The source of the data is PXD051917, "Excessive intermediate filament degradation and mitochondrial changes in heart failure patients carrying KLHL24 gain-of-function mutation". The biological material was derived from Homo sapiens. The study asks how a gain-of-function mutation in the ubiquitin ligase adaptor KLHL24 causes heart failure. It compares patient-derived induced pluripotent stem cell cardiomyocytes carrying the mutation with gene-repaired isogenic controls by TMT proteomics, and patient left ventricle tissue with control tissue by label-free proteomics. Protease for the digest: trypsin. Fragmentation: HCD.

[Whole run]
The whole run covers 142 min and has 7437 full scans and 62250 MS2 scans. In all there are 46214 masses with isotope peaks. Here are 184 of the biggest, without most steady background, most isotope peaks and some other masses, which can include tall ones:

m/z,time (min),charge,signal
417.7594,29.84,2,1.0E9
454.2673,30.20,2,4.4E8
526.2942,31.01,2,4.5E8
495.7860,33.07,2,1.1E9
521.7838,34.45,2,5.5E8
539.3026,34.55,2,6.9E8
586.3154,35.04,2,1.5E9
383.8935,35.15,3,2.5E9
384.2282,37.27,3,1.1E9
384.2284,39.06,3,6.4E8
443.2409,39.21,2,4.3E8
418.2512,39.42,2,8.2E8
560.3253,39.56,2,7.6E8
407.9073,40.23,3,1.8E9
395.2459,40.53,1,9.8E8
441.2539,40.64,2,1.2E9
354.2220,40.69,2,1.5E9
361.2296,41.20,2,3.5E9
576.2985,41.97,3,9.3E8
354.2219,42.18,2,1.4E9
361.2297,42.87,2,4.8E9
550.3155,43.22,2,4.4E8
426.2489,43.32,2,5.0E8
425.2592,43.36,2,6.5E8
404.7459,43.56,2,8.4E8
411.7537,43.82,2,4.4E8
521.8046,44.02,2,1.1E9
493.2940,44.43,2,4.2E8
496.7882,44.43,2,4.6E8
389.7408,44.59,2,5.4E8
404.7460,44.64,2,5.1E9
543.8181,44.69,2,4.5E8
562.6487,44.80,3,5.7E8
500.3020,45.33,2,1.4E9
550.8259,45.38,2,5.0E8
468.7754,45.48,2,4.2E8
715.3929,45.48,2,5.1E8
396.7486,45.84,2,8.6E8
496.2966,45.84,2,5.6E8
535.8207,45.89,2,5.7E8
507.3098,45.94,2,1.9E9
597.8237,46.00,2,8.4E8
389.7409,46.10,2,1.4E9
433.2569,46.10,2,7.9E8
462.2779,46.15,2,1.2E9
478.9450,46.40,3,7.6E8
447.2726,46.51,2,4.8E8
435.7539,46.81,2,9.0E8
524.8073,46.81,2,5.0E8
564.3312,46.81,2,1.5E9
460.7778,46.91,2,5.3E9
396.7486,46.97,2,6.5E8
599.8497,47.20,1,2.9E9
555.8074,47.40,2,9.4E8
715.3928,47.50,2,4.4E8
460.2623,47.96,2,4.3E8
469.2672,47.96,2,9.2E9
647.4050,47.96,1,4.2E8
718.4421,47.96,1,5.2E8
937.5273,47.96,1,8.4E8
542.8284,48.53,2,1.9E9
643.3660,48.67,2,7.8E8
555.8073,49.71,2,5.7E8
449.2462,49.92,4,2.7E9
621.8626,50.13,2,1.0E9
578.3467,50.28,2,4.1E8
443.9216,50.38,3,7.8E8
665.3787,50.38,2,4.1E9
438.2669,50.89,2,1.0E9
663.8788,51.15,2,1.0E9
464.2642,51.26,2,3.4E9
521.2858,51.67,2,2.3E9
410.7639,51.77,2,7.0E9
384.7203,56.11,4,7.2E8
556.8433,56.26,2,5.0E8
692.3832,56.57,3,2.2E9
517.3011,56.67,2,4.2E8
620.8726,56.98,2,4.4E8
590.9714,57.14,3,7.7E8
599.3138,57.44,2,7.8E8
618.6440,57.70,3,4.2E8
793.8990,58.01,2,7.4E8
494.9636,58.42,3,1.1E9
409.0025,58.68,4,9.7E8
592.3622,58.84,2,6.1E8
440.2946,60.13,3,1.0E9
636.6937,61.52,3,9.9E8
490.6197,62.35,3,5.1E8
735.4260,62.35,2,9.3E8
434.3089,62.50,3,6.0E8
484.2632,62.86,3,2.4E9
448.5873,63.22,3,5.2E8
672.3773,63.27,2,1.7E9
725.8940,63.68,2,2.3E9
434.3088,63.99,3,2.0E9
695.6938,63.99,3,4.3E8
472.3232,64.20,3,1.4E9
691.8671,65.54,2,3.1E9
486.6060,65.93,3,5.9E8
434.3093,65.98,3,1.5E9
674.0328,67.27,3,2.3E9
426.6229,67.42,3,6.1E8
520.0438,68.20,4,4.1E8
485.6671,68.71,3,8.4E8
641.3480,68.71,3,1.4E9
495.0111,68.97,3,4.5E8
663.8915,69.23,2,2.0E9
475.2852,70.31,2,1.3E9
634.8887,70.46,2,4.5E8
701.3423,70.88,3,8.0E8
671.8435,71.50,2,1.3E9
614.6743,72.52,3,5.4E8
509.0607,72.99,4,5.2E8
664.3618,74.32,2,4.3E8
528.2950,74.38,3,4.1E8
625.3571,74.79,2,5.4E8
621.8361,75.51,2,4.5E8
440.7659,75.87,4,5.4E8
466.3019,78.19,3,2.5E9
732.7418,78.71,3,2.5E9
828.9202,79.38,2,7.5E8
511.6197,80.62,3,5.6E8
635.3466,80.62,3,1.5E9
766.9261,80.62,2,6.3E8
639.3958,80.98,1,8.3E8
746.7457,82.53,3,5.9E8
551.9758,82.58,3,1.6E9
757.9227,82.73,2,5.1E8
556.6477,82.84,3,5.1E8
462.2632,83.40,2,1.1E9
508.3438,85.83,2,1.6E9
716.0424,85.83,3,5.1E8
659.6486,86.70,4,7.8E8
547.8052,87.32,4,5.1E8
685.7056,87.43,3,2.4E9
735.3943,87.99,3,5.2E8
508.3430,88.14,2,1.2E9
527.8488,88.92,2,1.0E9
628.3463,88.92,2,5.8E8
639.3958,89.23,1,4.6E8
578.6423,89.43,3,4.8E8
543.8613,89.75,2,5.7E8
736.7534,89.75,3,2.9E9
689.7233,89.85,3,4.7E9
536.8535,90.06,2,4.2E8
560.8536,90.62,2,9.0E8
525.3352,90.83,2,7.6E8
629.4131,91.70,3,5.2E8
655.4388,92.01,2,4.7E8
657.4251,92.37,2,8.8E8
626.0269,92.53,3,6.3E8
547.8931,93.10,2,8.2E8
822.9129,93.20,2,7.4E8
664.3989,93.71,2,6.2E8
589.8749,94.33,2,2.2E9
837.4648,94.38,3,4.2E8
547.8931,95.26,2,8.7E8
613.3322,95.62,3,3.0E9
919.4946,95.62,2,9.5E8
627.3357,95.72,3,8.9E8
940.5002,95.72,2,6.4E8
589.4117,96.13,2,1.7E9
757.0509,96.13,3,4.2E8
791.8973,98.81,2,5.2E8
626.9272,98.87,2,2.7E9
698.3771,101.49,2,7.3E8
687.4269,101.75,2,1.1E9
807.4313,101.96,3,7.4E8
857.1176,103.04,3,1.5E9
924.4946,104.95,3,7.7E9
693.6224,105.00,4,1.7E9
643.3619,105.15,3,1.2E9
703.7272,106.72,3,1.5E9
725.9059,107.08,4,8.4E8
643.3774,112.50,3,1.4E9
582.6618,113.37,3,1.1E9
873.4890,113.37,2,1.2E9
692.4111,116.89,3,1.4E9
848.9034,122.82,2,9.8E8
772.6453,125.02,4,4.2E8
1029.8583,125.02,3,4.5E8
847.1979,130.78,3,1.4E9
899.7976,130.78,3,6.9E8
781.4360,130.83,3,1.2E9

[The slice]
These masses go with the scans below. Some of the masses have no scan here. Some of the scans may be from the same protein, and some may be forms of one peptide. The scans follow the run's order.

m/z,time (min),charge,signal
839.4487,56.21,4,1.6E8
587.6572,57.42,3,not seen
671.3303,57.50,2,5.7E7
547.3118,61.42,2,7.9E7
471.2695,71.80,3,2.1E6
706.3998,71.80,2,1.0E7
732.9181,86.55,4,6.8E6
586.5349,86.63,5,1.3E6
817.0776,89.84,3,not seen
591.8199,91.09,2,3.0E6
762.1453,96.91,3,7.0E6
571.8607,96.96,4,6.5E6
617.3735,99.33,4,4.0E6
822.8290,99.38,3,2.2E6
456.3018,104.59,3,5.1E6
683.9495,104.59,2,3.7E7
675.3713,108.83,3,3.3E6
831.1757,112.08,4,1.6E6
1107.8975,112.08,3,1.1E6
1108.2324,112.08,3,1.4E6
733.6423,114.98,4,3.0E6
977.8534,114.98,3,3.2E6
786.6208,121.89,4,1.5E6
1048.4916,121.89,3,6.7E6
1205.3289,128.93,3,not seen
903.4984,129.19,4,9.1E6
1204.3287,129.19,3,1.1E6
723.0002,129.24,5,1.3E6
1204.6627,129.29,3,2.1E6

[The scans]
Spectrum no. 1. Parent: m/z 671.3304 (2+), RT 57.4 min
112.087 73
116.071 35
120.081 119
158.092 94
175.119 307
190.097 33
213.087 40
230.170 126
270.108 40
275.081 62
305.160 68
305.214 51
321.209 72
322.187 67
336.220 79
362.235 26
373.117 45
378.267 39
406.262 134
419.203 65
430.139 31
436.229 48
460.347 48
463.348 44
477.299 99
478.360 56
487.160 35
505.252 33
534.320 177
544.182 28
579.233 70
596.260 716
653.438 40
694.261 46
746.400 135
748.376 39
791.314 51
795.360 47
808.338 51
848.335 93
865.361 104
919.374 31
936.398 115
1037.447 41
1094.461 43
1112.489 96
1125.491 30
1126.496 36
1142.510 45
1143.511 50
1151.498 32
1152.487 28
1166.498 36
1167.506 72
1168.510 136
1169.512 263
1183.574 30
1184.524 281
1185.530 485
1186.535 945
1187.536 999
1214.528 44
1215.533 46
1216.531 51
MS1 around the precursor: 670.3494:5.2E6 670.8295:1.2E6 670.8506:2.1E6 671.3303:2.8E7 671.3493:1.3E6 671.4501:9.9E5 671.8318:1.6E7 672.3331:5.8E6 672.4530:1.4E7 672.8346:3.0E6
Suggested sequence: [+304.2071]-TAGPDC[+57.0215]NFR
Confidence: 99%
Source protein: Titin (TTN, Q8WZ42)
Peaks accounted for: 112.09 is R-NH3 immonium, 120.08 is F immonium, 158.09 is y1-NH3, 175.12 is y1, 270.11 is int(GPD), 305.16 is y2-NH3, 305.21 is cleaved tag, 322.19 is y2, 373.12 is int(PDC[+57.0215]), 378.27 is a1, 406.26 is b1, 419.20 is y3-NH3, 430.14 is int(GPDC[+57.0215]), 436.23 is y3, 477.30 is b2, 487.16 is int(PDC[+57.0215]N), 534.32 is b3, 579.23 is y4-NH3, 596.26 is y4, 694.26 is y5-NH3, 746.40 is b5, 791.31 is y6-NH3, 808.34 is y6, 848.34 is y7-NH3, 865.36 is y7, 919.37 is y8-NH3, 936.40 is y8

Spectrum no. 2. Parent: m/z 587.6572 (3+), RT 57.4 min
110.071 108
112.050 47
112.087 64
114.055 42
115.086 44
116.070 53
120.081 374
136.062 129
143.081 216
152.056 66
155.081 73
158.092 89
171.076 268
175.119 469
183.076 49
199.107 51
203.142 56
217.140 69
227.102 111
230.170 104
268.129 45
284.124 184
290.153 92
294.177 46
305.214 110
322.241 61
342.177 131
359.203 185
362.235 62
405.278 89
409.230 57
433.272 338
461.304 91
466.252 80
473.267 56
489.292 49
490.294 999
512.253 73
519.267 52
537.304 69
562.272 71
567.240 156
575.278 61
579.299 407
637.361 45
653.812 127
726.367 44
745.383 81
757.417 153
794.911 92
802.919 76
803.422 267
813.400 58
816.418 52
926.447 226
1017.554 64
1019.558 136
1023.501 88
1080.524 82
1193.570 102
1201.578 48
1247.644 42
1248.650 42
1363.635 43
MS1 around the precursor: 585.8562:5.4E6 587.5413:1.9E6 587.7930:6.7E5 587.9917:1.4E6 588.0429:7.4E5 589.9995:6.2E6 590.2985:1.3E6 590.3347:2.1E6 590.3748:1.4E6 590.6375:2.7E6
Suggested sequence: [+304.2071]-VRAENAAGISEPSR
Confidence: 99%
Source protein: Titin (TTN, Q8WZ42)
Peaks accounted for: 112.09 is R-NH3 immonium, 158.09 is y1-NH3, 175.12 is y1, 305.21 is cleaved tag, 342.18 is y3-NH3, 359.20 is y3, 537.30 is b8²⁺, 575.28 is y5, 637.36 is b10²⁺, 745.38 is y7, 816.42 is y8, 1201.58 is y12

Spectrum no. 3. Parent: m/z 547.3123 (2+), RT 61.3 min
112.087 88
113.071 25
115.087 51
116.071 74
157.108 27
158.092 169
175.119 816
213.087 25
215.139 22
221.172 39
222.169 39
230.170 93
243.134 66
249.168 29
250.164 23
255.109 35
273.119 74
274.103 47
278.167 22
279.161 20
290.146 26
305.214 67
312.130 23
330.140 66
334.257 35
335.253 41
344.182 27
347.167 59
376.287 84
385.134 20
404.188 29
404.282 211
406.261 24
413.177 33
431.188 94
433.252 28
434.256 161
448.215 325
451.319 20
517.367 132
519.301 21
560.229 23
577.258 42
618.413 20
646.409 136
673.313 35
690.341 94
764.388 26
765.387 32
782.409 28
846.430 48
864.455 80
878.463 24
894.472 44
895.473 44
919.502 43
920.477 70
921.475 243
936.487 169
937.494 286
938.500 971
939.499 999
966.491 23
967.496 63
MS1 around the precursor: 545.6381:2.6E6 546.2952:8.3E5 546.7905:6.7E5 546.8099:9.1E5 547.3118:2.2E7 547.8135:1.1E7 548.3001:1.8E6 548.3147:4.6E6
Suggested sequence: [+304.2071]-VLETGDR
Confidence: 99%
Source protein: Titin (TTN, Q8WZ42)
Peaks accounted for: 112.09 is R-NH3 immonium, 157.11 is y1-H2O, 158.09 is y1-NH3, 175.12 is y1, 273.12 is y2-NH3, 274.10 is int(TGD), 290.15 is y2, 305.21 is cleaved tag, 330.14 is y3-NH3, 344.18 is int(LET), 347.17 is y3, 376.29 is a1, 404.28 is b1, 431.19 is y4-NH3, 448.22 is y4, 517.37 is b2, 560.23 is y5-NH3, 577.26 is y5, 618.41 is a3, 646.41 is b3, 673.31 is y6-NH3, 690.34 is y6, 919.50 is b6

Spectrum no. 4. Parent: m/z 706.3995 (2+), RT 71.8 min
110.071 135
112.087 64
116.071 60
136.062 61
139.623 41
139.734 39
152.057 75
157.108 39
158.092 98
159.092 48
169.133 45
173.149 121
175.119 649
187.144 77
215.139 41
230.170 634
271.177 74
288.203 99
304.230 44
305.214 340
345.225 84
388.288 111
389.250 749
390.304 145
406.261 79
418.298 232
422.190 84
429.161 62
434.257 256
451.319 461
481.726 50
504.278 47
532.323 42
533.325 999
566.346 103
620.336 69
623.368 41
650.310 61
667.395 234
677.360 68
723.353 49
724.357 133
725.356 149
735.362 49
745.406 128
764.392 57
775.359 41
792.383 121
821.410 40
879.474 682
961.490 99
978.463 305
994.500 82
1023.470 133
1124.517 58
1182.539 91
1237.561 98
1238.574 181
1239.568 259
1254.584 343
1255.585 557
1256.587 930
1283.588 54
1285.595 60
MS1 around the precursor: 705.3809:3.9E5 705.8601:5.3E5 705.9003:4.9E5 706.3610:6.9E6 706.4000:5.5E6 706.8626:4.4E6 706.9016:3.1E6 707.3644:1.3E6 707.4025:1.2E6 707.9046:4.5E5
Suggested sequence: [+304.2071]-LDPDTDK[+304.2071]
Confidence: 99%
Source protein: Titin (TTN, Q8WZ42)
Peaks accounted for: 305.21 is cleaved tag, 390.30 is a1, 418.30 is b1, 429.16 is int(DPDT), 451.32 is y1, 533.33 is b2, 566.35 is y2, 667.40 is y3, 745.41 is b4, 879.47 is y5, 994.50 is y6
Probably mixed in: [+304.2071]-EWGSGSDTLR (2+), giving 175.12 is y1, 288.20 is y2, 389.25 is y3, 504.28 is y4, 620.34 is b2, 677.36 is b3, 735.36 is y7, 764.39 is b4, 792.38 is y8, 821.41 is b5, 978.46 is y9, 1023.47 is b7, 1124.52 is b8

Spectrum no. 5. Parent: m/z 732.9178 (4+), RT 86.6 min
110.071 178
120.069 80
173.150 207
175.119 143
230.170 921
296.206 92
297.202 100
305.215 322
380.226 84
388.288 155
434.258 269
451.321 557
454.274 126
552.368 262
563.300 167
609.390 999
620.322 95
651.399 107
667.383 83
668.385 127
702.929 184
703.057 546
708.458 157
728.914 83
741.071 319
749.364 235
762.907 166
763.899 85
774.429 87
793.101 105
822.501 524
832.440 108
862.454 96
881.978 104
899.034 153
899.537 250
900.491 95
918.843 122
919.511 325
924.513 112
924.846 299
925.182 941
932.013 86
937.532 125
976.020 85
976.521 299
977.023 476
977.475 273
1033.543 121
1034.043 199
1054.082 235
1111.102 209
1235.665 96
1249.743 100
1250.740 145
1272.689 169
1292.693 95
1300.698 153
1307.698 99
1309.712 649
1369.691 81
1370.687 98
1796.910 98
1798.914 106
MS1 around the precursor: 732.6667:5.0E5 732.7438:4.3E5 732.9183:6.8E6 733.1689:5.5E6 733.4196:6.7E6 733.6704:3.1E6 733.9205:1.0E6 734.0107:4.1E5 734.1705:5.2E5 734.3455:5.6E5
Suggested sequence: [+304.2071]-EEGELDK[+304.2071]DRVVIDNVGTK[+304.2071]
Confidence: 99%
Source protein: Titin (TTN, Q8WZ42)
Peaks accounted for: 305.22 is cleaved tag, 434.26 is b1, 451.32 is y1, 552.37 is y2, 563.30 is b2, 609.39 is y3, 620.32 is b3, 651.40 is y12³⁺, 702.93 is y10²⁺, 703.06 is b13³⁺, 708.46 is y4, 741.07 is b14³⁺, 749.36 is b4, 762.91 is b8²⁺, 793.10 is b16³⁺, 822.50 is y5, 832.44 is b9-NH3²⁺, 862.45 is b5, 881.98 is b10-NH3²⁺, 919.51 is y6-H2O, 937.53 is y6, 977.48 is b6, 1054.08 is b13²⁺, 1111.10 is b14²⁺

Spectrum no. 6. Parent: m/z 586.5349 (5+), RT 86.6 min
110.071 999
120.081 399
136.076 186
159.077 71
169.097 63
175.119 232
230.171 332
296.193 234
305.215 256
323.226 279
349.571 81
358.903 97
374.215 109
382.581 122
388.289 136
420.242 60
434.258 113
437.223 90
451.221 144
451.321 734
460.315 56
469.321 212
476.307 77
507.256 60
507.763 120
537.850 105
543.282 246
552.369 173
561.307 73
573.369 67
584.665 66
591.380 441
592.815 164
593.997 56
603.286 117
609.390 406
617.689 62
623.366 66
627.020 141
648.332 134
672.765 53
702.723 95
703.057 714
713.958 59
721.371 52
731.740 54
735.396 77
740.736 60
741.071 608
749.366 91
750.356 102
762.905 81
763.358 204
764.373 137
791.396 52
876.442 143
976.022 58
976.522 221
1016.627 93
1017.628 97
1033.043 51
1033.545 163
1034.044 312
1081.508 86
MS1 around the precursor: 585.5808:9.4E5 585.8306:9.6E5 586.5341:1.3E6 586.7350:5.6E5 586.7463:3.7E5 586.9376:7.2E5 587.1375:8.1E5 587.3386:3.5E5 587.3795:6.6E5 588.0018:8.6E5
The same neutral mass as scan 5, in a different charge state and at about the same time. Recurring here: scan 5's b1, b4, b8²⁺, b13³⁺, b14³⁺, y1, y2 and y3.
Suggested sequence: [+304.2071]-EEGELDK[+304.2071]DRVVIDNVGTK[+304.2071]
Confidence: 99%
Source protein: Titin (TTN, Q8WZ42)
Peaks accounted for: 296.19 is y3-H2O²⁺, 305.22 is cleaved tag, 434.26 is b1, 451.32 is y1, 552.37 is y2, 591.38 is y3-H2O, 594.00 is b10³⁺, 609.39 is y3, 627.02 is b11³⁺, 703.06 is b13³⁺, 721.37 is a4, 741.07 is b14³⁺, 749.37 is b4, 762.91 is b8²⁺

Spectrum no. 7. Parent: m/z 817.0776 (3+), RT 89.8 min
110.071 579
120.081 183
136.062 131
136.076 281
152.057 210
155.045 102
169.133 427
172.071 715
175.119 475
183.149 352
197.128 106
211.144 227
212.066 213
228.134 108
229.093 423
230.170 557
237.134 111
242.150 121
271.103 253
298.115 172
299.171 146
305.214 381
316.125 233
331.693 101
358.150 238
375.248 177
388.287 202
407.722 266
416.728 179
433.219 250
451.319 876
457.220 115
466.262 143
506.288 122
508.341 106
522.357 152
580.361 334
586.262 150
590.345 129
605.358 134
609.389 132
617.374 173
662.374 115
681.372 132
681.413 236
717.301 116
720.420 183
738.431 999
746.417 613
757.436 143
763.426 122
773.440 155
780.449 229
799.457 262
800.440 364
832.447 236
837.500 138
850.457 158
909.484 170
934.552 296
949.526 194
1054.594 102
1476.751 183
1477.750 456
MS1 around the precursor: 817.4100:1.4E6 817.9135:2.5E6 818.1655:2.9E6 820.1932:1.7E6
Suggested sequence: NGGSPIIGYHVEMC[+57.0215]PVGTEK[+304.2071]
Confidence: 90%
Source protein: Titin (TTN, Q8WZ42)
Peaks accounted for: 110.07 is H immonium, 136.08 is Y immonium, 155.05 is b2-NH3, 172.07 is b2, 212.07 is b3-NH3, 229.09 is b3, 298.12 is b4-H2O, 305.21 is cleaved tag, 316.13 is b4, 358.15 is int(GYH), 451.32 is y1, 457.22 is int(GYHV), 580.36 is y2, 681.37 is int(PIIGYH), 681.41 is y3, 720.42 is y4-H2O, 738.43 is y4, 837.50 is y5, 934.55 is y6

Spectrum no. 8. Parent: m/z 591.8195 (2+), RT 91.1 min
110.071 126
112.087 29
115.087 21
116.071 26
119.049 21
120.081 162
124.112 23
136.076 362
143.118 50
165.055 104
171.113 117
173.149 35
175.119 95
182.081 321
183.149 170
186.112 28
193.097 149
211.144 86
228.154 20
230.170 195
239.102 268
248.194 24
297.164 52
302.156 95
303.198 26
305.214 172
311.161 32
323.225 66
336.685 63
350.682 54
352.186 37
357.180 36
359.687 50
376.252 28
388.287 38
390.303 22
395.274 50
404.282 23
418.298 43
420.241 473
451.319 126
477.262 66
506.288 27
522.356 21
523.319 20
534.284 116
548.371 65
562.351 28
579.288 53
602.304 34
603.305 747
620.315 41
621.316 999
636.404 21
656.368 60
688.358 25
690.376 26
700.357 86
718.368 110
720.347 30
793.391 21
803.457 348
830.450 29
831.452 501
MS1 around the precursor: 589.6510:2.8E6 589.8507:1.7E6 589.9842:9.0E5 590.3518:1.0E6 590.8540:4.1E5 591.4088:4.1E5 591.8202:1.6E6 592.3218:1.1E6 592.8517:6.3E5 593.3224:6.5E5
Suggested sequence: [+304.2071]-DGGSPILGY
Confidence: 50%
Also possible: [+304.2071]-DGGSPIIGY [50%]
Leucine and isoleucine cannot be told apart here.
Source protein: Titin (TTN, Q8WZ42) (or a close relative)
Peaks accounted for, assuming the first: 136.08 is Y immonium, 143.12 is int(LG-CO), 171.11 is int(LG), 182.08 is y1, 183.15 is int(PI-CO), 211.14 is int(PI), 239.10 is y2, 305.21 is cleaved tag, 352.19 is y3, 420.24 is b1, 477.26 is b2, 506.29 is a3, 534.28 is b3, 603.31 is b4-H2O, 621.32 is b4, 690.38 is a5, 700.36 is b5-H2O, 718.37 is b5, 803.46 is a6, 831.45 is b6

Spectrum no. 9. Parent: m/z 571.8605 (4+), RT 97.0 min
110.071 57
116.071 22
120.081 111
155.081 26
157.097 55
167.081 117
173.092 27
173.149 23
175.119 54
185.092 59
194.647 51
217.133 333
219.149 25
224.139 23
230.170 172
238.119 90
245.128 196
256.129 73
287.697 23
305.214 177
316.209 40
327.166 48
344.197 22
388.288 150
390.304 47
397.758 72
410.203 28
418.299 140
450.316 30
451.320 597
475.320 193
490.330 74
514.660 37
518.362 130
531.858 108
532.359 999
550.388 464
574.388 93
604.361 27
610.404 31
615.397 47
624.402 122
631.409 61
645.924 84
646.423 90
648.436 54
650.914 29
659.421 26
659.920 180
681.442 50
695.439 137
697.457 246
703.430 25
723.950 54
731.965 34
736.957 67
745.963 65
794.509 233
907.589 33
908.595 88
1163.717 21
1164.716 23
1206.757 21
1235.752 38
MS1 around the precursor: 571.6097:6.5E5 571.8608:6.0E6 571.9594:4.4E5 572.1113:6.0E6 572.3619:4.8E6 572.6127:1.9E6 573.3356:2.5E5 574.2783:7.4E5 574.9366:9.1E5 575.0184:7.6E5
Suggested sequence: [+304.2071]-IGVGK[+304.2071]PSAATPFVK[+304.2071]
Confidence: 99%
Source protein: Titin (TTN, Q8WZ42)
Peaks accounted for: 120.08 is F immonium, 155.08 is int(AT-H2O), 157.10 is int(GV), 167.08 is int(PS-H2O), 173.09 is int(AT), 185.09 is int(PS), 217.13 is int(PF-CO), 238.12 is int(PSA-H2O), 245.13 is int(PF), 256.13 is int(PSA), 305.21 is cleaved tag, 327.17 is int(PSAA), 344.20 is int(PFV), 390.30 is a1, 397.76 is y4²⁺, 418.30 is b1, 451.32 is y1, 475.32 is b2, 490.33 is int(GK[+304.2071]), 532.36 is b5²⁺, 550.39 is y2, 574.39 is b3, 615.40 is b7-H2O²⁺, 624.40 is b7²⁺, 631.41 is b4, 646.42 is int(GVGK[+304.2071]), 650.91 is b8-H2O²⁺, 659.92 is b8²⁺, 695.44 is b9²⁺, 697.46 is y3, 736.96 is b10-H2O²⁺, 745.96 is b10²⁺, 794.51 is y4

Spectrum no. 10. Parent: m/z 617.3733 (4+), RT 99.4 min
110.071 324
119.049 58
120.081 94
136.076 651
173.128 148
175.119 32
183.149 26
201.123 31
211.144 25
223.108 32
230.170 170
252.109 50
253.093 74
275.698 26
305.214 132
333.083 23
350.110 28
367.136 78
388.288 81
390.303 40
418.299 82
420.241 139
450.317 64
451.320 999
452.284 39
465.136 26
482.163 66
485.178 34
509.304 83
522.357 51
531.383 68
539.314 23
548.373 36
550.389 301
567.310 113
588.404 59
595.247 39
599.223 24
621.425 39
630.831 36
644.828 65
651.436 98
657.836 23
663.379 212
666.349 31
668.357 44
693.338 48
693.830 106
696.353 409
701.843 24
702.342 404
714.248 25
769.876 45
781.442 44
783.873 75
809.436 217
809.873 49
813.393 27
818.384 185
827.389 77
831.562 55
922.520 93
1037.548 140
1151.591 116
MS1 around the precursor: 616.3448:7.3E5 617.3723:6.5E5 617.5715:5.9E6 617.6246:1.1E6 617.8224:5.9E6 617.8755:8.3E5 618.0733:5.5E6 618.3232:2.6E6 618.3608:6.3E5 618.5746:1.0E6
Suggested sequence: [+304.2071]-FGPGPPC[+57.0215]VSK[+304.2071]PLVAK[+304.2071]
Confidence: 99%
Source protein: Titin (TTN, Q8WZ42)
Peaks accounted for: 120.08 is F immonium, 305.21 is cleaved tag, 451.32 is y1, 452.28 is b1, 509.30 is b2, 522.36 is y2, 621.43 is y3, 663.38 is b4, 831.56 is y5
Probably mixed in: [+304.2071]-DFEIIDNHDYSYTVK[+304.2071] (4+), giving 550.39 is y2, 567.31 is b2, 651.44 is y3, 696.35 is b3, 809.44 is b4, 922.52 is b5, 1037.55 is b6, 1151.59 is b7

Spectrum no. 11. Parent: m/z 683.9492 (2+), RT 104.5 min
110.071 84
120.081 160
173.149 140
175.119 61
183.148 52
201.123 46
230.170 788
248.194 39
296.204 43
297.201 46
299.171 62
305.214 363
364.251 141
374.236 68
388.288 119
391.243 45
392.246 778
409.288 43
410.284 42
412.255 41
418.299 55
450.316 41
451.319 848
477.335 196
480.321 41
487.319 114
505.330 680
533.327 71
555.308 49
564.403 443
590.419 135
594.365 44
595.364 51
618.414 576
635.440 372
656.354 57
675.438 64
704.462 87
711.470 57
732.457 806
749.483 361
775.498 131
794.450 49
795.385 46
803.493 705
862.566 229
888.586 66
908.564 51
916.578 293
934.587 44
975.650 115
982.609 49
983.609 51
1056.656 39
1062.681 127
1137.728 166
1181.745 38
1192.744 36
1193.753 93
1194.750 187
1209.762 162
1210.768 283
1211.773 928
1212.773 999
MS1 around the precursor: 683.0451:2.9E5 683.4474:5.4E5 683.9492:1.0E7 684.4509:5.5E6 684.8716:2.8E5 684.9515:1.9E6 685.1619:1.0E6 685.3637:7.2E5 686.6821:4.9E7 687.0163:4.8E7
Suggested sequence: [+304.2071]-SLLNALK[+304.2071]
Confidence: 90%
Also possible: [+304.2071]-SIINALK[+304.2071] [5%]
Leucine and isoleucine cannot be told apart here.
Source protein: Titin (TTN, Q8WZ42) (or a close relative)
Peaks accounted for, assuming the first: 299.17 is int(LNA), 305.21 is cleaved tag, 364.25 is a1, 392.25 is b1, 412.26 is int(LLNA), 451.32 is y1, 477.34 is a2, 487.32 is b2-H2O, 505.33 is b2, 564.40 is y2, 590.42 is a3, 618.41 is b3, 635.44 is y3, 675.44 is p-NH3²⁺, 704.46 is a4, 732.46 is b4, 749.48 is y4, 775.50 is a5, 803.49 is b5, 862.57 is y5, 888.59 is a6, 916.58 is b6, 975.65 is y6

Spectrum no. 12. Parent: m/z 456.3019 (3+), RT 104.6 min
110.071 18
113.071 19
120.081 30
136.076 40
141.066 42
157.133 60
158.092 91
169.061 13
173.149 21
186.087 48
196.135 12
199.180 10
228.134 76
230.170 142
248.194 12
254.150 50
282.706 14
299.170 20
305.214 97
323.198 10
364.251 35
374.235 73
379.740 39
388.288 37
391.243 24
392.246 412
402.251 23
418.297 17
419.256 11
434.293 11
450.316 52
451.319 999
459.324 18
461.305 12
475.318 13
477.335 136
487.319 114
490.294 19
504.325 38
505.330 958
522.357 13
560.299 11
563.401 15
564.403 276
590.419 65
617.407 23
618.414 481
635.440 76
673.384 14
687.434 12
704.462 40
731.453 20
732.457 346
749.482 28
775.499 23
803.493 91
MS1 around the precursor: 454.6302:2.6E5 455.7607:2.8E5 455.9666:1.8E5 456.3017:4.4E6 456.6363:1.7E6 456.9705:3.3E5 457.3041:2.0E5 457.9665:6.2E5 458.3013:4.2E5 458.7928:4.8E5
Same neutral mass as scan 11, at another charge and at about the same time. The peaks in common include scan 11's b2, b3, b4, b5, y1, y2, y3 and y4.
Suggested sequence: [+304.2071]-SLLNALK[+304.2071]
Confidence: 90%
Also possible: [+304.2071]-SIINALK[+304.2071] [5%]
Leucine and isoleucine cannot be told apart here.
Source protein: Titin (TTN, Q8WZ42) (or a close relative)
Peaks accounted for, assuming the first: 158.09 is int(NA-CO), 186.09 is int(NA), 228.13 is int(LN), 282.71 is y2²⁺, 299.17 is int(LNA), 305.21 is cleaved tag, 364.25 is a1, 392.25 is b1, 434.29 is y1-NH3, 451.32 is y1, 477.34 is a2, 487.32 is b2-H2O, 505.33 is b2, 564.40 is y2, 590.42 is a3, 618.41 is b3, 635.44 is y3, 704.46 is a4, 732.46 is b4, 749.48 is y4, 775.50 is a5, 803.49 is b5

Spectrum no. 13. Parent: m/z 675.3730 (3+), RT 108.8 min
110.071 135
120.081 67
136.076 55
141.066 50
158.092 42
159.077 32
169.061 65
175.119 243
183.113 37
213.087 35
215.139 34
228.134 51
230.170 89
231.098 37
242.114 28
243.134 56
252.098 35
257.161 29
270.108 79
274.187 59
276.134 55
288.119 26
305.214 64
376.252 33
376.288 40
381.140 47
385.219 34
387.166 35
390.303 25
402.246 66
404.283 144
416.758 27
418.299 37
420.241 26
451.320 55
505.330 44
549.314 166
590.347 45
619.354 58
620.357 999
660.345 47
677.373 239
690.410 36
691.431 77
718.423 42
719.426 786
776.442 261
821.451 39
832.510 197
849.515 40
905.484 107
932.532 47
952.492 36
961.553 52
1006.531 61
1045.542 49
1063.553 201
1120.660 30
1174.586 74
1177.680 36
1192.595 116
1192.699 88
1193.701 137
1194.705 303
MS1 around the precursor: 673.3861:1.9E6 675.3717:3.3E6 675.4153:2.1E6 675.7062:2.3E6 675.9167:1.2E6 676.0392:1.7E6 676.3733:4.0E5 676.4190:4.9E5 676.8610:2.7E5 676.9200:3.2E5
Suggested sequence: [+304.2071]-VTDVIEGTEVQFQVR
Confidence: 99%
Source protein: Titin (TTN, Q8WZ42)
Peaks accounted for: 120.08 is F immonium, 141.07 is int(GT-H2O), 158.09 is y1-NH3, 159.08 is int(GT), 175.12 is y1, 213.09 is int(TE-H2O), 215.14 is int(IE-CO), 228.13 is int(VQ), 231.10 is int(TE), 243.13 is int(IE), 257.16 is y2-NH3, 270.11 is int(EGT-H2O), 274.19 is y2, 276.13 is int(QF), 288.12 is int(EGT), 305.21 is cleaved tag, 376.29 is a1, 385.22 is y3-NH3, 402.25 is y3, 404.28 is b1, 505.33 is b2, 549.31 is y4, 620.36 is b3, 660.35 is y5-NH3, 677.37 is y5, 691.43 is a4, 719.43 is b4, 776.44 is y6, 832.51 is b5, 905.48 is y7, 961.55 is b6, 1006.53 is y8, 1045.54 is y9-H2O, 1063.55 is y9, 1174.59 is y10-H2O, 1192.60 is y10

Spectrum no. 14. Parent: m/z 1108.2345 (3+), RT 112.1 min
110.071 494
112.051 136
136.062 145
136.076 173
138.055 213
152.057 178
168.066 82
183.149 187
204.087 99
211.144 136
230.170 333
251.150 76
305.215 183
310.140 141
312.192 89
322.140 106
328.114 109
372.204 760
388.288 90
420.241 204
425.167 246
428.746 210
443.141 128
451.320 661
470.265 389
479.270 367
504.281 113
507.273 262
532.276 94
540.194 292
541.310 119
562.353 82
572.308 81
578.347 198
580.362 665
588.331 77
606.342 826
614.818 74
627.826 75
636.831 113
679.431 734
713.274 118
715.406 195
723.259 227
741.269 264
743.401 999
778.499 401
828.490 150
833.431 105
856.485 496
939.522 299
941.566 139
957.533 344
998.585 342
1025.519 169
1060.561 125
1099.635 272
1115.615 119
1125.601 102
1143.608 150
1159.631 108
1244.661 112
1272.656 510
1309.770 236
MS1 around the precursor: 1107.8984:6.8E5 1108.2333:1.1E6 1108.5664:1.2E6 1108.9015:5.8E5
Suggested sequence: [+304.2071]-DSVHLTWEPPDDDGGSPLTGYVVEK[+304.2071] picked at isotope +1
Confidence: 99%
Source protein: Titin (TTN, Q8WZ42)
Peaks accounted for: 110.07 is H immonium, 136.08 is Y immonium, 183.15 is int(PL-CO), 211.14 is int(PL), 251.15 is int(HL), 305.22 is cleaved tag, 310.14 is int(PPD), 312.19 is int(PLT), 322.14 is int(TGY), 328.11 is int(PDD), 372.20 is b4²⁺, 420.24 is b1, 425.17 is int(PPDD), 428.75 is b5²⁺, 443.14 is int(PDDD), 451.32 is y1, 470.27 is b6-H2O²⁺, 479.27 is b6²⁺, 507.27 is b2, 532.28 is int(PLTGY), 540.19 is int(PPDDD), 541.31 is y7-H2O²⁺, 562.35 is y2-H2O, 572.31 is b7²⁺, 578.35 is a3, 580.36 is y2, 588.33 is b3-H2O, 606.34 is b3, 627.83 is b8-H2O²⁺, 636.83 is b8²⁺, 679.43 is y3, 715.41 is a4, 743.40 is b4, 778.50 is y4, 828.49 is a5, 856.49 is b5, 939.52 is b6-H2O, 941.57 is y5, 957.53 is b6, 998.59 is y6, 1025.52 is y17²⁺, 1099.64 is y7, 1115.62 is a7, 1125.60 is b7-H2O, 1143.61 is b7, 1244.66 is a8, 1272.66 is b8, 1309.77 is y9

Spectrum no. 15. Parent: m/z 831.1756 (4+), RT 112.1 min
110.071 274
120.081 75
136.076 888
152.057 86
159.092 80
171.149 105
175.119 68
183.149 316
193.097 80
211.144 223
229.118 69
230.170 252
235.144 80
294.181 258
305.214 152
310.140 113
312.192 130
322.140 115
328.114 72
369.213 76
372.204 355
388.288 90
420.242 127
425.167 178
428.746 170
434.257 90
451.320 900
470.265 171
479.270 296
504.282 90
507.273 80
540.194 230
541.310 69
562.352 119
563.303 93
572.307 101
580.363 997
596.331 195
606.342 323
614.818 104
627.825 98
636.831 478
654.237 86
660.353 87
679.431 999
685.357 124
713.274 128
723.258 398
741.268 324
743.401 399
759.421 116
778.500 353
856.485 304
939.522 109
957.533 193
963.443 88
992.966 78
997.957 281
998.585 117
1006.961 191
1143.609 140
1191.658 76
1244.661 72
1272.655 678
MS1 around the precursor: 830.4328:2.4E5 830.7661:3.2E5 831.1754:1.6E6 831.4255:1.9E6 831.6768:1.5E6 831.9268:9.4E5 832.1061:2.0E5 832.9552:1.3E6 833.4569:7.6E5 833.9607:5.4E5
Suggested sequence: [+304.2071]-DSVHLTWEPPDDDGGSPLTGYVVEK[+304.2071]
Confidence: 99%
Source protein: Titin (TTN, Q8WZ42)
Peaks accounted for: 110.07 is H immonium, 136.08 is Y immonium, 159.09 is W immonium, 183.15 is int(PL-CO), 211.14 is int(PL), 229.12 is int(VE), 294.18 is int(PLT-H2O), 305.21 is cleaved tag, 310.14 is int(PPD), 312.19 is int(PLT), 322.14 is int(TGY), 328.11 is int(PDD), 369.21 is int(PLTG), 372.20 is b4²⁺, 420.24 is b1, 425.17 is int(PPDD), 428.75 is b5²⁺, 451.32 is y1, 470.27 is b6-H2O²⁺, 479.27 is b6²⁺, 507.27 is b2, 540.19 is int(PPDDD), 541.31 is y7-H2O²⁺, 562.35 is y2-H2O, 563.30 is b7-H2O²⁺, 572.31 is b7²⁺, 580.36 is y2, 606.34 is b3, 627.83 is b8-H2O²⁺, 636.83 is b8²⁺, 679.43 is y3, 685.36 is b9²⁺, 743.40 is b4, 778.50 is y4, 856.49 is b5, 939.52 is b6-H2O, 957.53 is b6, 963.44 is b15²⁺, 997.96 is b16-H2O²⁺, 998.59 is y6, 1006.96 is b16²⁺, 1143.61 is b7, 1244.66 is a8, 1272.66 is b8

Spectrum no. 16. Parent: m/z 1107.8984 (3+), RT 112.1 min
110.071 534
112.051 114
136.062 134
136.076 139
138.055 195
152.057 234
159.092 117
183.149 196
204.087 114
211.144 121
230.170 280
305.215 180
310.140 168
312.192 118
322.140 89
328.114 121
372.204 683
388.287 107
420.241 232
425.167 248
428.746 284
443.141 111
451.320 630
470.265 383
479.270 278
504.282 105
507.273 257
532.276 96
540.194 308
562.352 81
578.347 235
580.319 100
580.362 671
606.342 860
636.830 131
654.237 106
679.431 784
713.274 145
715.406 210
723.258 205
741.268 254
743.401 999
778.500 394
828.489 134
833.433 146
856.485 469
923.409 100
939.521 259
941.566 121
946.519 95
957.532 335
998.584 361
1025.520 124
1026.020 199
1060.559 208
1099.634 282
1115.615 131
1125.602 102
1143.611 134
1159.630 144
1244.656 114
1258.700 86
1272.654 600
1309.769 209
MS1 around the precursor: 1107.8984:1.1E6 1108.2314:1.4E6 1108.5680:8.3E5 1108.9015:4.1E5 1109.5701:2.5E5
Same neutral mass as scan 15, in a different charge state and at about the same time. Shared peaks include that scan's b7, b8, b8²⁺, y1, y2, y3, y4 and y6.
Suggested sequence: [+304.2071]-DSVHLTWEPPDDDGGSPLTGYVVEK[+304.2071]
Confidence: 99%
Source protein: Titin (TTN, Q8WZ42)
Peaks accounted for: 110.07 is H immonium, 136.08 is Y immonium, 159.09 is W immonium, 183.15 is int(PL-CO), 211.14 is int(PL), 305.22 is cleaved tag, 310.14 is int(PPD), 312.19 is int(PLT), 322.14 is int(TGY), 328.11 is int(PDD), 372.20 is b4²⁺, 420.24 is b1, 425.17 is int(PPDD), 428.75 is b5²⁺, 443.14 is int(PDDD), 451.32 is y1, 470.27 is b6-H2O²⁺, 479.27 is b6²⁺, 507.27 is b2, 532.28 is int(PLTGY), 540.19 is int(PPDDD), 562.35 is y2-H2O, 578.35 is a3, 580.36 is y2, 606.34 is b3, 636.83 is b8²⁺, 679.43 is y3, 715.41 is a4, 743.40 is b4, 778.50 is y4, 828.49 is a5, 856.49 is b5, 939.52 is b6-H2O, 941.57 is y5, 957.53 is b6, 998.58 is y6, 1025.52 is y17²⁺, 1026.02 is y17²⁺ M+1, 1099.63 is y7, 1115.62 is a7, 1125.60 is b7-H2O, 1143.61 is b7, 1244.66 is a8, 1272.65 is b8, 1309.77 is y9

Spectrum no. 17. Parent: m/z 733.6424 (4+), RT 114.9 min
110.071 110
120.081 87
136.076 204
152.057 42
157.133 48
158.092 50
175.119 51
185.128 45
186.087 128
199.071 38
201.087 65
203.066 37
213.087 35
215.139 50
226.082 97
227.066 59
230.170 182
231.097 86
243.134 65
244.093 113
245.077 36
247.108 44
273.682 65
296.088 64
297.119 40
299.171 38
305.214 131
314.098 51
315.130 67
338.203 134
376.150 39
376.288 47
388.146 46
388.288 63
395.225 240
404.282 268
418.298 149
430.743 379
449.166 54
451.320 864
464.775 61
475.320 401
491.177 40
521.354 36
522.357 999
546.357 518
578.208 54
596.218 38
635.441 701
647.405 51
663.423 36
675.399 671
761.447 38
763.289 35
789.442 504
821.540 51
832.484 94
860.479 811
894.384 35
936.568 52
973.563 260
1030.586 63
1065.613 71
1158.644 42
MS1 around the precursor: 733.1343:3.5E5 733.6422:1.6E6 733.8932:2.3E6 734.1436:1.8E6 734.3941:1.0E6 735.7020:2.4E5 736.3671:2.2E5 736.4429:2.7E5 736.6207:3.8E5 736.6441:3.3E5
Suggested sequence: [+304.2071]-VAAENAIGQSDYTEIEDSVLAK[+304.2071]
Confidence: 99%
Source protein: Titin (TTN, Q8WZ42)
Peaks accounted for: 136.08 is Y immonium, 157.13 is int(AI-CO), 158.09 is int(NA-CO), 185.13 is int(AI), 186.09 is int(NA), 201.09 is int(AE), 203.07 is int(SD), 213.09 is int(TE-H2O), 215.14 is int(EI-CO), 226.08 is int(EN-H2O), 227.07 is int(ED-H2O), 231.10 is int(TE), 243.13 is int(EI), 244.09 is int(EN), 245.08 is int(ED), 297.12 is int(AEN-H2O), 299.17 is int(NAI), 305.21 is cleaved tag, 315.13 is int(AEN), 376.29 is a1, 388.15 is int(GQSD), 404.28 is b1, 451.32 is y1, 475.32 is b2, 522.36 is y2, 546.36 is b3, 635.44 is y3, 647.41 is a4, 675.40 is b4, 761.45 is a5, 789.44 is b5, 821.54 is y5, 832.48 is a6, 860.48 is b6, 936.57 is y6, 973.56 is b7, 1030.59 is b8, 1065.61 is y7, 1158.64 is b9

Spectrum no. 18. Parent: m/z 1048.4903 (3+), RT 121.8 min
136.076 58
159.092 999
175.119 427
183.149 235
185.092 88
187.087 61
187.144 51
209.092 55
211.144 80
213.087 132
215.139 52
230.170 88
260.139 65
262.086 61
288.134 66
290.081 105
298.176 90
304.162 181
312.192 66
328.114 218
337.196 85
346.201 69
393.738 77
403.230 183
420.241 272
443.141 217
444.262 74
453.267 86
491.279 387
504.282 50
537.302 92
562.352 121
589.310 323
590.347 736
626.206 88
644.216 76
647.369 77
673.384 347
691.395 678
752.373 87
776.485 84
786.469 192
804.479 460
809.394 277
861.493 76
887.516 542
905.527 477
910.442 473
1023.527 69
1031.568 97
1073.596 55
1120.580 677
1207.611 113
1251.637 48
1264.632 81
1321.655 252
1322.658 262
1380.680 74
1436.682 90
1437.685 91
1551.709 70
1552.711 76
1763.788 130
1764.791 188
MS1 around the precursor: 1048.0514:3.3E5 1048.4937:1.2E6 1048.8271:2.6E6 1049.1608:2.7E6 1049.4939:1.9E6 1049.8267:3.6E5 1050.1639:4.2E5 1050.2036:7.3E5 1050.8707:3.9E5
Suggested sequence: [+304.2071]-DAVTLTWC[+57.0215]EPDDDGGSPITGYWVER
Confidence: 99%
Source protein: Titin (TTN, Q8WZ42)
Peaks accounted for: 136.08 is Y immonium, 159.09 is W immonium, 175.12 is y1, 183.15 is int(PI-CO), 185.09 is int(SP), 187.14 is int(TL-CO), 211.14 is int(PI), 213.09 is int(PD), 215.14 is int(TL), 260.14 is int(TW-CO), 262.09 is int(C[+57.0215]E-CO), 288.13 is int(TW), 290.08 is int(C[+57.0215]E), 298.18 is int(SPI), 304.16 is y2, 312.19 is int(PIT), 328.11 is int(PDD), 403.23 is y3, 420.24 is b1, 443.14 is int(PDDD), 491.28 is b2, 562.35 is a3, 589.31 is y4, 590.35 is b3, 673.38 is b4-H2O, 691.40 is b4, 752.37 is y5, 776.49 is a5, 786.47 is b5-H2O, 804.48 is b5, 809.39 is y6, 887.52 is b6-H2O, 905.53 is b6, 910.44 is y7, 1023.53 is y8, 1073.60 is b7-H2O, 1120.58 is y9, 1207.61 is y10, 1251.64 is b8, 1264.63 is y11, 1321.66 is y12, 1322.66 is y12 M+1, 1380.68 is b9, 1436.68 is y13, 1437.69 is y13 M+1, 1551.71 is y14, 1552.71 is y14 M+1, 1763.79 is y16, 1764.79 is y16 M+1

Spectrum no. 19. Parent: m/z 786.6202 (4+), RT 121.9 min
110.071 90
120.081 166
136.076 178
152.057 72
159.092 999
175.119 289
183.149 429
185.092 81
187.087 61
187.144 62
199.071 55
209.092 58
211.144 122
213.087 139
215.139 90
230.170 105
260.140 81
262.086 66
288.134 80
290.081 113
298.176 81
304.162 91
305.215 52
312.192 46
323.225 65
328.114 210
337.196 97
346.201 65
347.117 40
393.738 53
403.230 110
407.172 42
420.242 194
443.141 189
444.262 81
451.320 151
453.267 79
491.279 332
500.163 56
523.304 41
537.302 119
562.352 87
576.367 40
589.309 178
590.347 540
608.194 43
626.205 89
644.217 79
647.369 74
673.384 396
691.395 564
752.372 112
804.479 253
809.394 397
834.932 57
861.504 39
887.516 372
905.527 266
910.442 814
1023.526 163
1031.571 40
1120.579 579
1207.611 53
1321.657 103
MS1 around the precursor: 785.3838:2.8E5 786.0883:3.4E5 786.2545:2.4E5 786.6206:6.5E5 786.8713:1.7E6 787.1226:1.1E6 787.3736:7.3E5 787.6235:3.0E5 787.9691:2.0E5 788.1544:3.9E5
The same neutral mass as scan 18, at another charge and at about the same time. Shared peaks include scan 18's y4, y5, y6, y7, y8, y9, y10 and y12.
Suggested sequence: [+304.2071]-DAVTLTWC[+57.0215]EPDDDGGSPITGYWVER
Confidence: 99%
Source protein: Titin (TTN, Q8WZ42)
Peaks accounted for: 136.08 is Y immonium, 159.09 is W immonium, 175.12 is y1, 183.15 is int(PI-CO), 185.09 is int(SP), 187.14 is int(TL-CO), 211.14 is int(PI), 213.09 is int(PD), 215.14 is int(TL), 260.14 is int(TW-CO), 262.09 is int(C[+57.0215]E-CO), 288.13 is int(TW), 290.08 is int(C[+57.0215]E), 298.18 is int(SPI), 304.16 is y2, 305.22 is cleaved tag, 312.19 is int(PIT), 328.11 is int(PDD), 347.12 is int(WC[+57.0215]), 403.23 is y3, 407.17 is int(GYW), 420.24 is b1, 443.14 is int(PDDD), 491.28 is b2, 500.16 is int(PDDDG), 562.35 is a3, 589.31 is y4, 590.35 is b3, 673.38 is b4-H2O, 691.40 is b4, 752.37 is y5, 804.48 is b5, 809.39 is y6, 887.52 is b6-H2O, 905.53 is b6, 910.44 is y7, 1023.53 is y8, 1120.58 is y9, 1207.61 is y10, 1321.66 is y12

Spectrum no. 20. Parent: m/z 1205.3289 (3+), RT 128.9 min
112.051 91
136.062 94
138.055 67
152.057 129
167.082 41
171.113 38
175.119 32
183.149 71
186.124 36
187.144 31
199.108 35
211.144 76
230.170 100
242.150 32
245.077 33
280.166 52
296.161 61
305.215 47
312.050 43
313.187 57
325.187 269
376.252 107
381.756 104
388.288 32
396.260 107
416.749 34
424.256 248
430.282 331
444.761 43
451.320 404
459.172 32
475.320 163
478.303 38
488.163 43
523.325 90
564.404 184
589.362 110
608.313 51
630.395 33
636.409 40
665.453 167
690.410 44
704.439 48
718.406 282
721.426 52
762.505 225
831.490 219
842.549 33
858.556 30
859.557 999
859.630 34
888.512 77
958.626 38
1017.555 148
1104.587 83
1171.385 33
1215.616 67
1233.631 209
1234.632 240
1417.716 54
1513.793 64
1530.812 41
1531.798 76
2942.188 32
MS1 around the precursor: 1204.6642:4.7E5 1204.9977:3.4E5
Suggested sequence: [+304.2071]-AVNEIGESEPSLPLNVVIQDDEVPPTIK[+304.2071] picked at isotope +3
Confidence: 70%
Also possible: [+304.2071]-AVNEIGESEPSLPLN[+0.9840]VVIQDDEVPPTIK[+304.2071] picked at isotope +2 [20%]; [+304.2071]-AVNEIGESEPSLPLNVVIQ[+0.9840]DDEVPPTIK[+304.2071] picked at isotope +2 [5%]
The 1 Da shift has two readings: isotope or deamidation.
Source protein: Titin (TTN, Q8WZ42)
Peaks accounted for, assuming the first: 171.11 is int(IG), 183.15 is int(LP-CO), 199.11 is int(PT), 211.14 is int(LP), 242.15 is int(IQ), 245.08 is int(DE), 296.16 is int(PPT), 305.22 is cleaved tag, 313.19 is int(NVV), 325.19 is int(PLN), 376.25 is b1, 381.76 is y4²⁺, 424.26 is int(PLNV), 430.28 is y5²⁺, 451.32 is y1, 459.17 is int(DDEV), 475.32 is b2, 488.16 is int(QDDE), 523.33 is int(PLNVV), 564.40 is y2, 589.36 is b3, 636.41 is int(PLNVVI), 665.45 is y3, 690.41 is a4, 718.41 is b4, 762.51 is y4, 831.49 is b5, 859.56 is y5, 888.51 is b6, 958.63 is y6, 1017.56 is b7, 1104.59 is b8, 1215.62 is b9-H2O, 1233.63 is b9, 1234.63 is b9 M+1, 1417.72 is b11

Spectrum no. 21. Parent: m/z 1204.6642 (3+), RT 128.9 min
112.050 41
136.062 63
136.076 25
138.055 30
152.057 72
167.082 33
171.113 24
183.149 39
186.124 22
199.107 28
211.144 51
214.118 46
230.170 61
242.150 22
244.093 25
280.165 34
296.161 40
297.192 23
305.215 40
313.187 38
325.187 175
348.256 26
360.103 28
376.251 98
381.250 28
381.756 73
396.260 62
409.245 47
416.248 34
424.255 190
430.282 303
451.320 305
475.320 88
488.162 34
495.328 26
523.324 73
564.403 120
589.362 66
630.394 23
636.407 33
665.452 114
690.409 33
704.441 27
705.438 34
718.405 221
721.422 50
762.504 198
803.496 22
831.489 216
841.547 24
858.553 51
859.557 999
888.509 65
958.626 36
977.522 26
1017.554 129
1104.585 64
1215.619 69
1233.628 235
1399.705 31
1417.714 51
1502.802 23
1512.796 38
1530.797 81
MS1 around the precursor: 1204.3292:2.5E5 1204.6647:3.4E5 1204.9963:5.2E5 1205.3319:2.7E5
Suggested sequence: [+304.2071]-AVNEIGESEPSLPLNVVIQDDEVPPTIK[+304.2071] picked at isotope +1
Confidence: 99%
Source protein: Titin (TTN, Q8WZ42)
Peaks accounted for: 171.11 is int(IG), 183.15 is int(LP-CO), 186.12 is int(VN-CO), 199.11 is int(PT), 211.14 is int(LP), 214.12 is int(VN), 242.15 is int(IQ), 244.09 is int(NE), 296.16 is int(PPT), 305.22 is cleaved tag, 313.19 is int(NVV), 325.19 is int(PLN), 348.26 is a1, 360.10 is int(DDE), 376.25 is b1, 381.76 is y4²⁺, 409.25 is int(PPTI), 424.26 is int(PLNV), 430.28 is y5²⁺, 451.32 is y1, 475.32 is b2, 488.16 is int(QDDE), 523.32 is int(PLNVV), 564.40 is y2, 589.36 is b3, 636.41 is int(PLNVVI), 665.45 is y3, 690.41 is a4, 718.41 is b4, 762.50 is y4, 803.50 is a5, 831.49 is b5, 841.55 is y5-H2O, 859.56 is y5, 888.51 is b6, 958.63 is y6, 1017.55 is b7, 1104.59 is b8, 1215.62 is b9-H2O, 1233.63 is b9, 1399.71 is b11-H2O, 1417.71 is b11, 1502.80 is y25-H2O²⁺, 1512.80 is b12-H2O, 1530.80 is b12

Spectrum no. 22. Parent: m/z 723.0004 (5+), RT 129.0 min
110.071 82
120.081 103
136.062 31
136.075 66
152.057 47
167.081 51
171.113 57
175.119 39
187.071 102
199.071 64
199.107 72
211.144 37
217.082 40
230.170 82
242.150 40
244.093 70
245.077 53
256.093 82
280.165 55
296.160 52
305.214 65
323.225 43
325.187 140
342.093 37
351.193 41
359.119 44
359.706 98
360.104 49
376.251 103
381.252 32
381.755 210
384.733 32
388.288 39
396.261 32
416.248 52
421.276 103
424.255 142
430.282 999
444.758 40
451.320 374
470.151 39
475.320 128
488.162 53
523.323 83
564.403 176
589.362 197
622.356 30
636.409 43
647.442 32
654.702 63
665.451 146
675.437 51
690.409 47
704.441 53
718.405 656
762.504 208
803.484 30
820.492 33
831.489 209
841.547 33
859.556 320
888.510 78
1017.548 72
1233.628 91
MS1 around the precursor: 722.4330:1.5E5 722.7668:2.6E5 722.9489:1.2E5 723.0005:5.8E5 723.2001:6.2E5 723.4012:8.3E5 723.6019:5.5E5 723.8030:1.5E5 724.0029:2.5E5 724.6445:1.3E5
Suggested sequence: [+304.2071]-AVNEIGESEPSLPLNVVIQDDEVPPTIK[+304.2071]
Confidence: 90%
Source protein: Titin (TTN, Q8WZ42)
Peaks accounted for: 171.11 is int(IG), 187.07 is int(GE), 199.07 is int(ES-H2O), 199.11 is int(PT), 211.14 is int(LP), 217.08 is int(ES), 242.15 is int(IQ), 244.09 is int(NE), 245.08 is int(DE), 296.16 is int(PPT), 305.21 is cleaved tag, 325.19 is int(PLN), 342.09 is int(DDE-H2O), 359.12 is int(QDD), 360.10 is int(DDE), 376.25 is b1, 381.76 is y4²⁺, 421.28 is y5-H2O²⁺, 424.26 is int(PLNV), 430.28 is y5²⁺, 451.32 is y1, 475.32 is b2, 488.16 is int(QDDE), 523.32 is int(PLNVV), 564.40 is y2, 589.36 is b3, 622.36 is int(PSLPLN), 636.41 is int(PLNVVI), 647.44 is y3-H2O, 665.45 is y3, 690.41 is a4, 718.41 is b4, 762.50 is y4, 831.49 is b5, 841.55 is y5-H2O, 859.56 is y5, 888.51 is b6, 1017.55 is b7, 1233.63 is b9

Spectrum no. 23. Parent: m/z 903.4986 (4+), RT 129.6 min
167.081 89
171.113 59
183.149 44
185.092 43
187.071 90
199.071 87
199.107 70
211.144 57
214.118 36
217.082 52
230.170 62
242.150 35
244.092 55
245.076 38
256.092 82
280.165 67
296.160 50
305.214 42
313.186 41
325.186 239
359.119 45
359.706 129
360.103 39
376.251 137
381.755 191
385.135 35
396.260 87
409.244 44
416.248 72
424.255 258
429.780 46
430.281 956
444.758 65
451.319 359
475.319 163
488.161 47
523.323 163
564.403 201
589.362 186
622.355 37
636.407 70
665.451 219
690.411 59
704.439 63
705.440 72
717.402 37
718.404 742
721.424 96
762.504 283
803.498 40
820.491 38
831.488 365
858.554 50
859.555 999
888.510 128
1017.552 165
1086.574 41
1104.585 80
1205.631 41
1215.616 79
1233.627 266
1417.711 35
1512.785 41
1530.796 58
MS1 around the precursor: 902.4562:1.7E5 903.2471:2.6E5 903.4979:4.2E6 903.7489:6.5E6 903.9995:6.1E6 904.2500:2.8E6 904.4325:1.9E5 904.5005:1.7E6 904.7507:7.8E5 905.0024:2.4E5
Same neutral mass as scan 22, in a different charge state. Shared peaks include scan 22's b9, y1, y2, y3, y4, y4²⁺, y5 and y5²⁺.
Suggested sequence: [+304.2071]-AVNEIGESEPSLPLNVVIQDDEVPPTIK[+304.2071]
Confidence: 99%
Source protein: Titin (TTN, Q8WZ42)
Peaks accounted for: 167.08 is int(PS-H2O), 171.11 is int(IG), 183.15 is int(LP-CO), 185.09 is int(PS), 187.07 is int(GE), 199.07 is int(ES-H2O), 199.11 is int(PT), 211.14 is int(LP), 214.12 is int(VN), 217.08 is int(ES), 242.15 is int(IQ), 244.09 is int(NE), 245.08 is int(DE), 296.16 is int(PPT), 305.21 is cleaved tag, 313.19 is int(NVV), 325.19 is int(PLN), 359.12 is int(QDD), 360.10 is int(DDE), 376.25 is b1, 381.76 is y4²⁺, 409.24 is int(PPTI), 424.26 is int(PLNV), 430.28 is y5²⁺, 451.32 is y1, 475.32 is b2, 488.16 is int(QDDE), 523.32 is int(PLNVV), 564.40 is y2, 589.36 is b3, 622.36 is int(PSLPLN), 636.41 is int(PLNVVI), 665.45 is y3, 690.41 is a4, 718.40 is b4, 762.50 is y4, 803.50 is a5, 831.49 is b5, 859.56 is y5, 888.51 is b6, 1017.55 is b7, 1086.57 is b8-H2O, 1104.59 is b8, 1205.63 is a9, 1215.62 is b9-H2O, 1233.63 is b9, 1417.71 is b11, 1512.79 is b12-H2O, 1530.80 is b12

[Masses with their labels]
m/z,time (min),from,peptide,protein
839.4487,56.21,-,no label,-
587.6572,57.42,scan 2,[+304.2071]-VRAENAAGISEPSR,TTN
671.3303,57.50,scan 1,[+304.2071]-TAGPDC[+57.0215]NFR,TTN
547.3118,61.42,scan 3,[+304.2071]-VLETGDR,TTN
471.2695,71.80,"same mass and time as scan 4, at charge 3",[+304.2071]-LDPDTDK[+304.2071],TTN
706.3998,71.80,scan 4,[+304.2071]-LDPDTDK[+304.2071],TTN
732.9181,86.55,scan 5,[+304.2071]-EEGELDK[+304.2071]DRVVIDNVGTK[+304.2071],TTN
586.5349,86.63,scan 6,[+304.2071]-EEGELDK[+304.2071]DRVVIDNVGTK[+304.2071],TTN
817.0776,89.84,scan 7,NGGSPIIGYHVEMC[+57.0215]PVGTEK[+304.2071],TTN
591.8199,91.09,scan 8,[+304.2071]-DGGSPILGY (I or L uncertain),TTN (or a close relative)
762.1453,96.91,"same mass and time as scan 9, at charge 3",[+304.2071]-IGVGK[+304.2071]PSAATPFVK[+304.2071],TTN
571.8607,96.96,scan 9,[+304.2071]-IGVGK[+304.2071]PSAATPFVK[+304.2071],TTN
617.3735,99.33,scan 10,[+304.2071]-FGPGPPC[+57.0215]VSK[+304.2071]PLVAK[+304.2071],TTN
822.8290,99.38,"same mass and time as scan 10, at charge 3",[+304.2071]-FGPGPPC[+57.0215]VSK[+304.2071]PLVAK[+304.2071],TTN
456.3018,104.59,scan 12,[+304.2071]-SLLNALK[+304.2071],TTN (or a close relative)
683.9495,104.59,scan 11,[+304.2071]-SLLNALK[+304.2071],TTN (or a close relative)
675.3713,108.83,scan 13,[+304.2071]-VTDVIEGTEVQFQVR,TTN
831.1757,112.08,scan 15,[+304.2071]-DSVHLTWEPPDDDGGSPLTGYVVEK[+304.2071],TTN
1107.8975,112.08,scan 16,[+304.2071]-DSVHLTWEPPDDDGGSPLTGYVVEK[+304.2071],TTN
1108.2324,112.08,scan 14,[+304.2071]-DSVHLTWEPPDDDGGSPLTGYVVEK[+304.2071] picked at isotope +1,TTN
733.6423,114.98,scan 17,[+304.2071]-VAAENAIGQSDYTEIEDSVLAK[+304.2071],TTN
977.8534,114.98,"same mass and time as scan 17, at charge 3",[+304.2071]-VAAENAIGQSDYTEIEDSVLAK[+304.2071],TTN
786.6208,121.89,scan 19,[+304.2071]-DAVTLTWC[+57.0215]EPDDDGGSPITGYWVER,TTN
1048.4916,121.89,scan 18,[+304.2071]-DAVTLTWC[+57.0215]EPDDDGGSPITGYWVER,TTN
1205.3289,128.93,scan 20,[+304.2071]-AVNEIGESEPSLPLNVVIQDDEVPPTIK[+304.2071] picked at isotope +3 (uncertain),TTN
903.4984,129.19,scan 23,[+304.2071]-AVNEIGESEPSLPLNVVIQDDEVPPTIK[+304.2071],TTN
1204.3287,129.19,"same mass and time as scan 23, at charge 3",[+304.2071]-AVNEIGESEPSLPLNVVIQDDEVPPTIK[+304.2071],TTN
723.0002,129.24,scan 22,[+304.2071]-AVNEIGESEPSLPLNVVIQDDEVPPTIK[+304.2071],TTN
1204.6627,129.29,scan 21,[+304.2071]-AVNEIGESEPSLPLNVVIQDDEVPPTIK[+304.2071] picked at isotope +1,TTN

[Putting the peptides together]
- Scans 1, 2, 3, 4, 5, 6, 7, 8, 9, 10, 11, 12, 13, 14, 15, 16, 17, 18, 19, 20, 21, 22 and 23: 15 peptides of Titin (TTN, Q8WZ42). These scans cover residues 14198-14211, 14245-14253, 14361-14367, 14429-14453, 14824-14855, 15084-15105, 15163-15186, 15238-15257, 15581-15594, 15810-15824, 15881-15887, 16068-16085 and 16298-16325 of its 34350 residues. 2 of the peptides could also come from a close relative.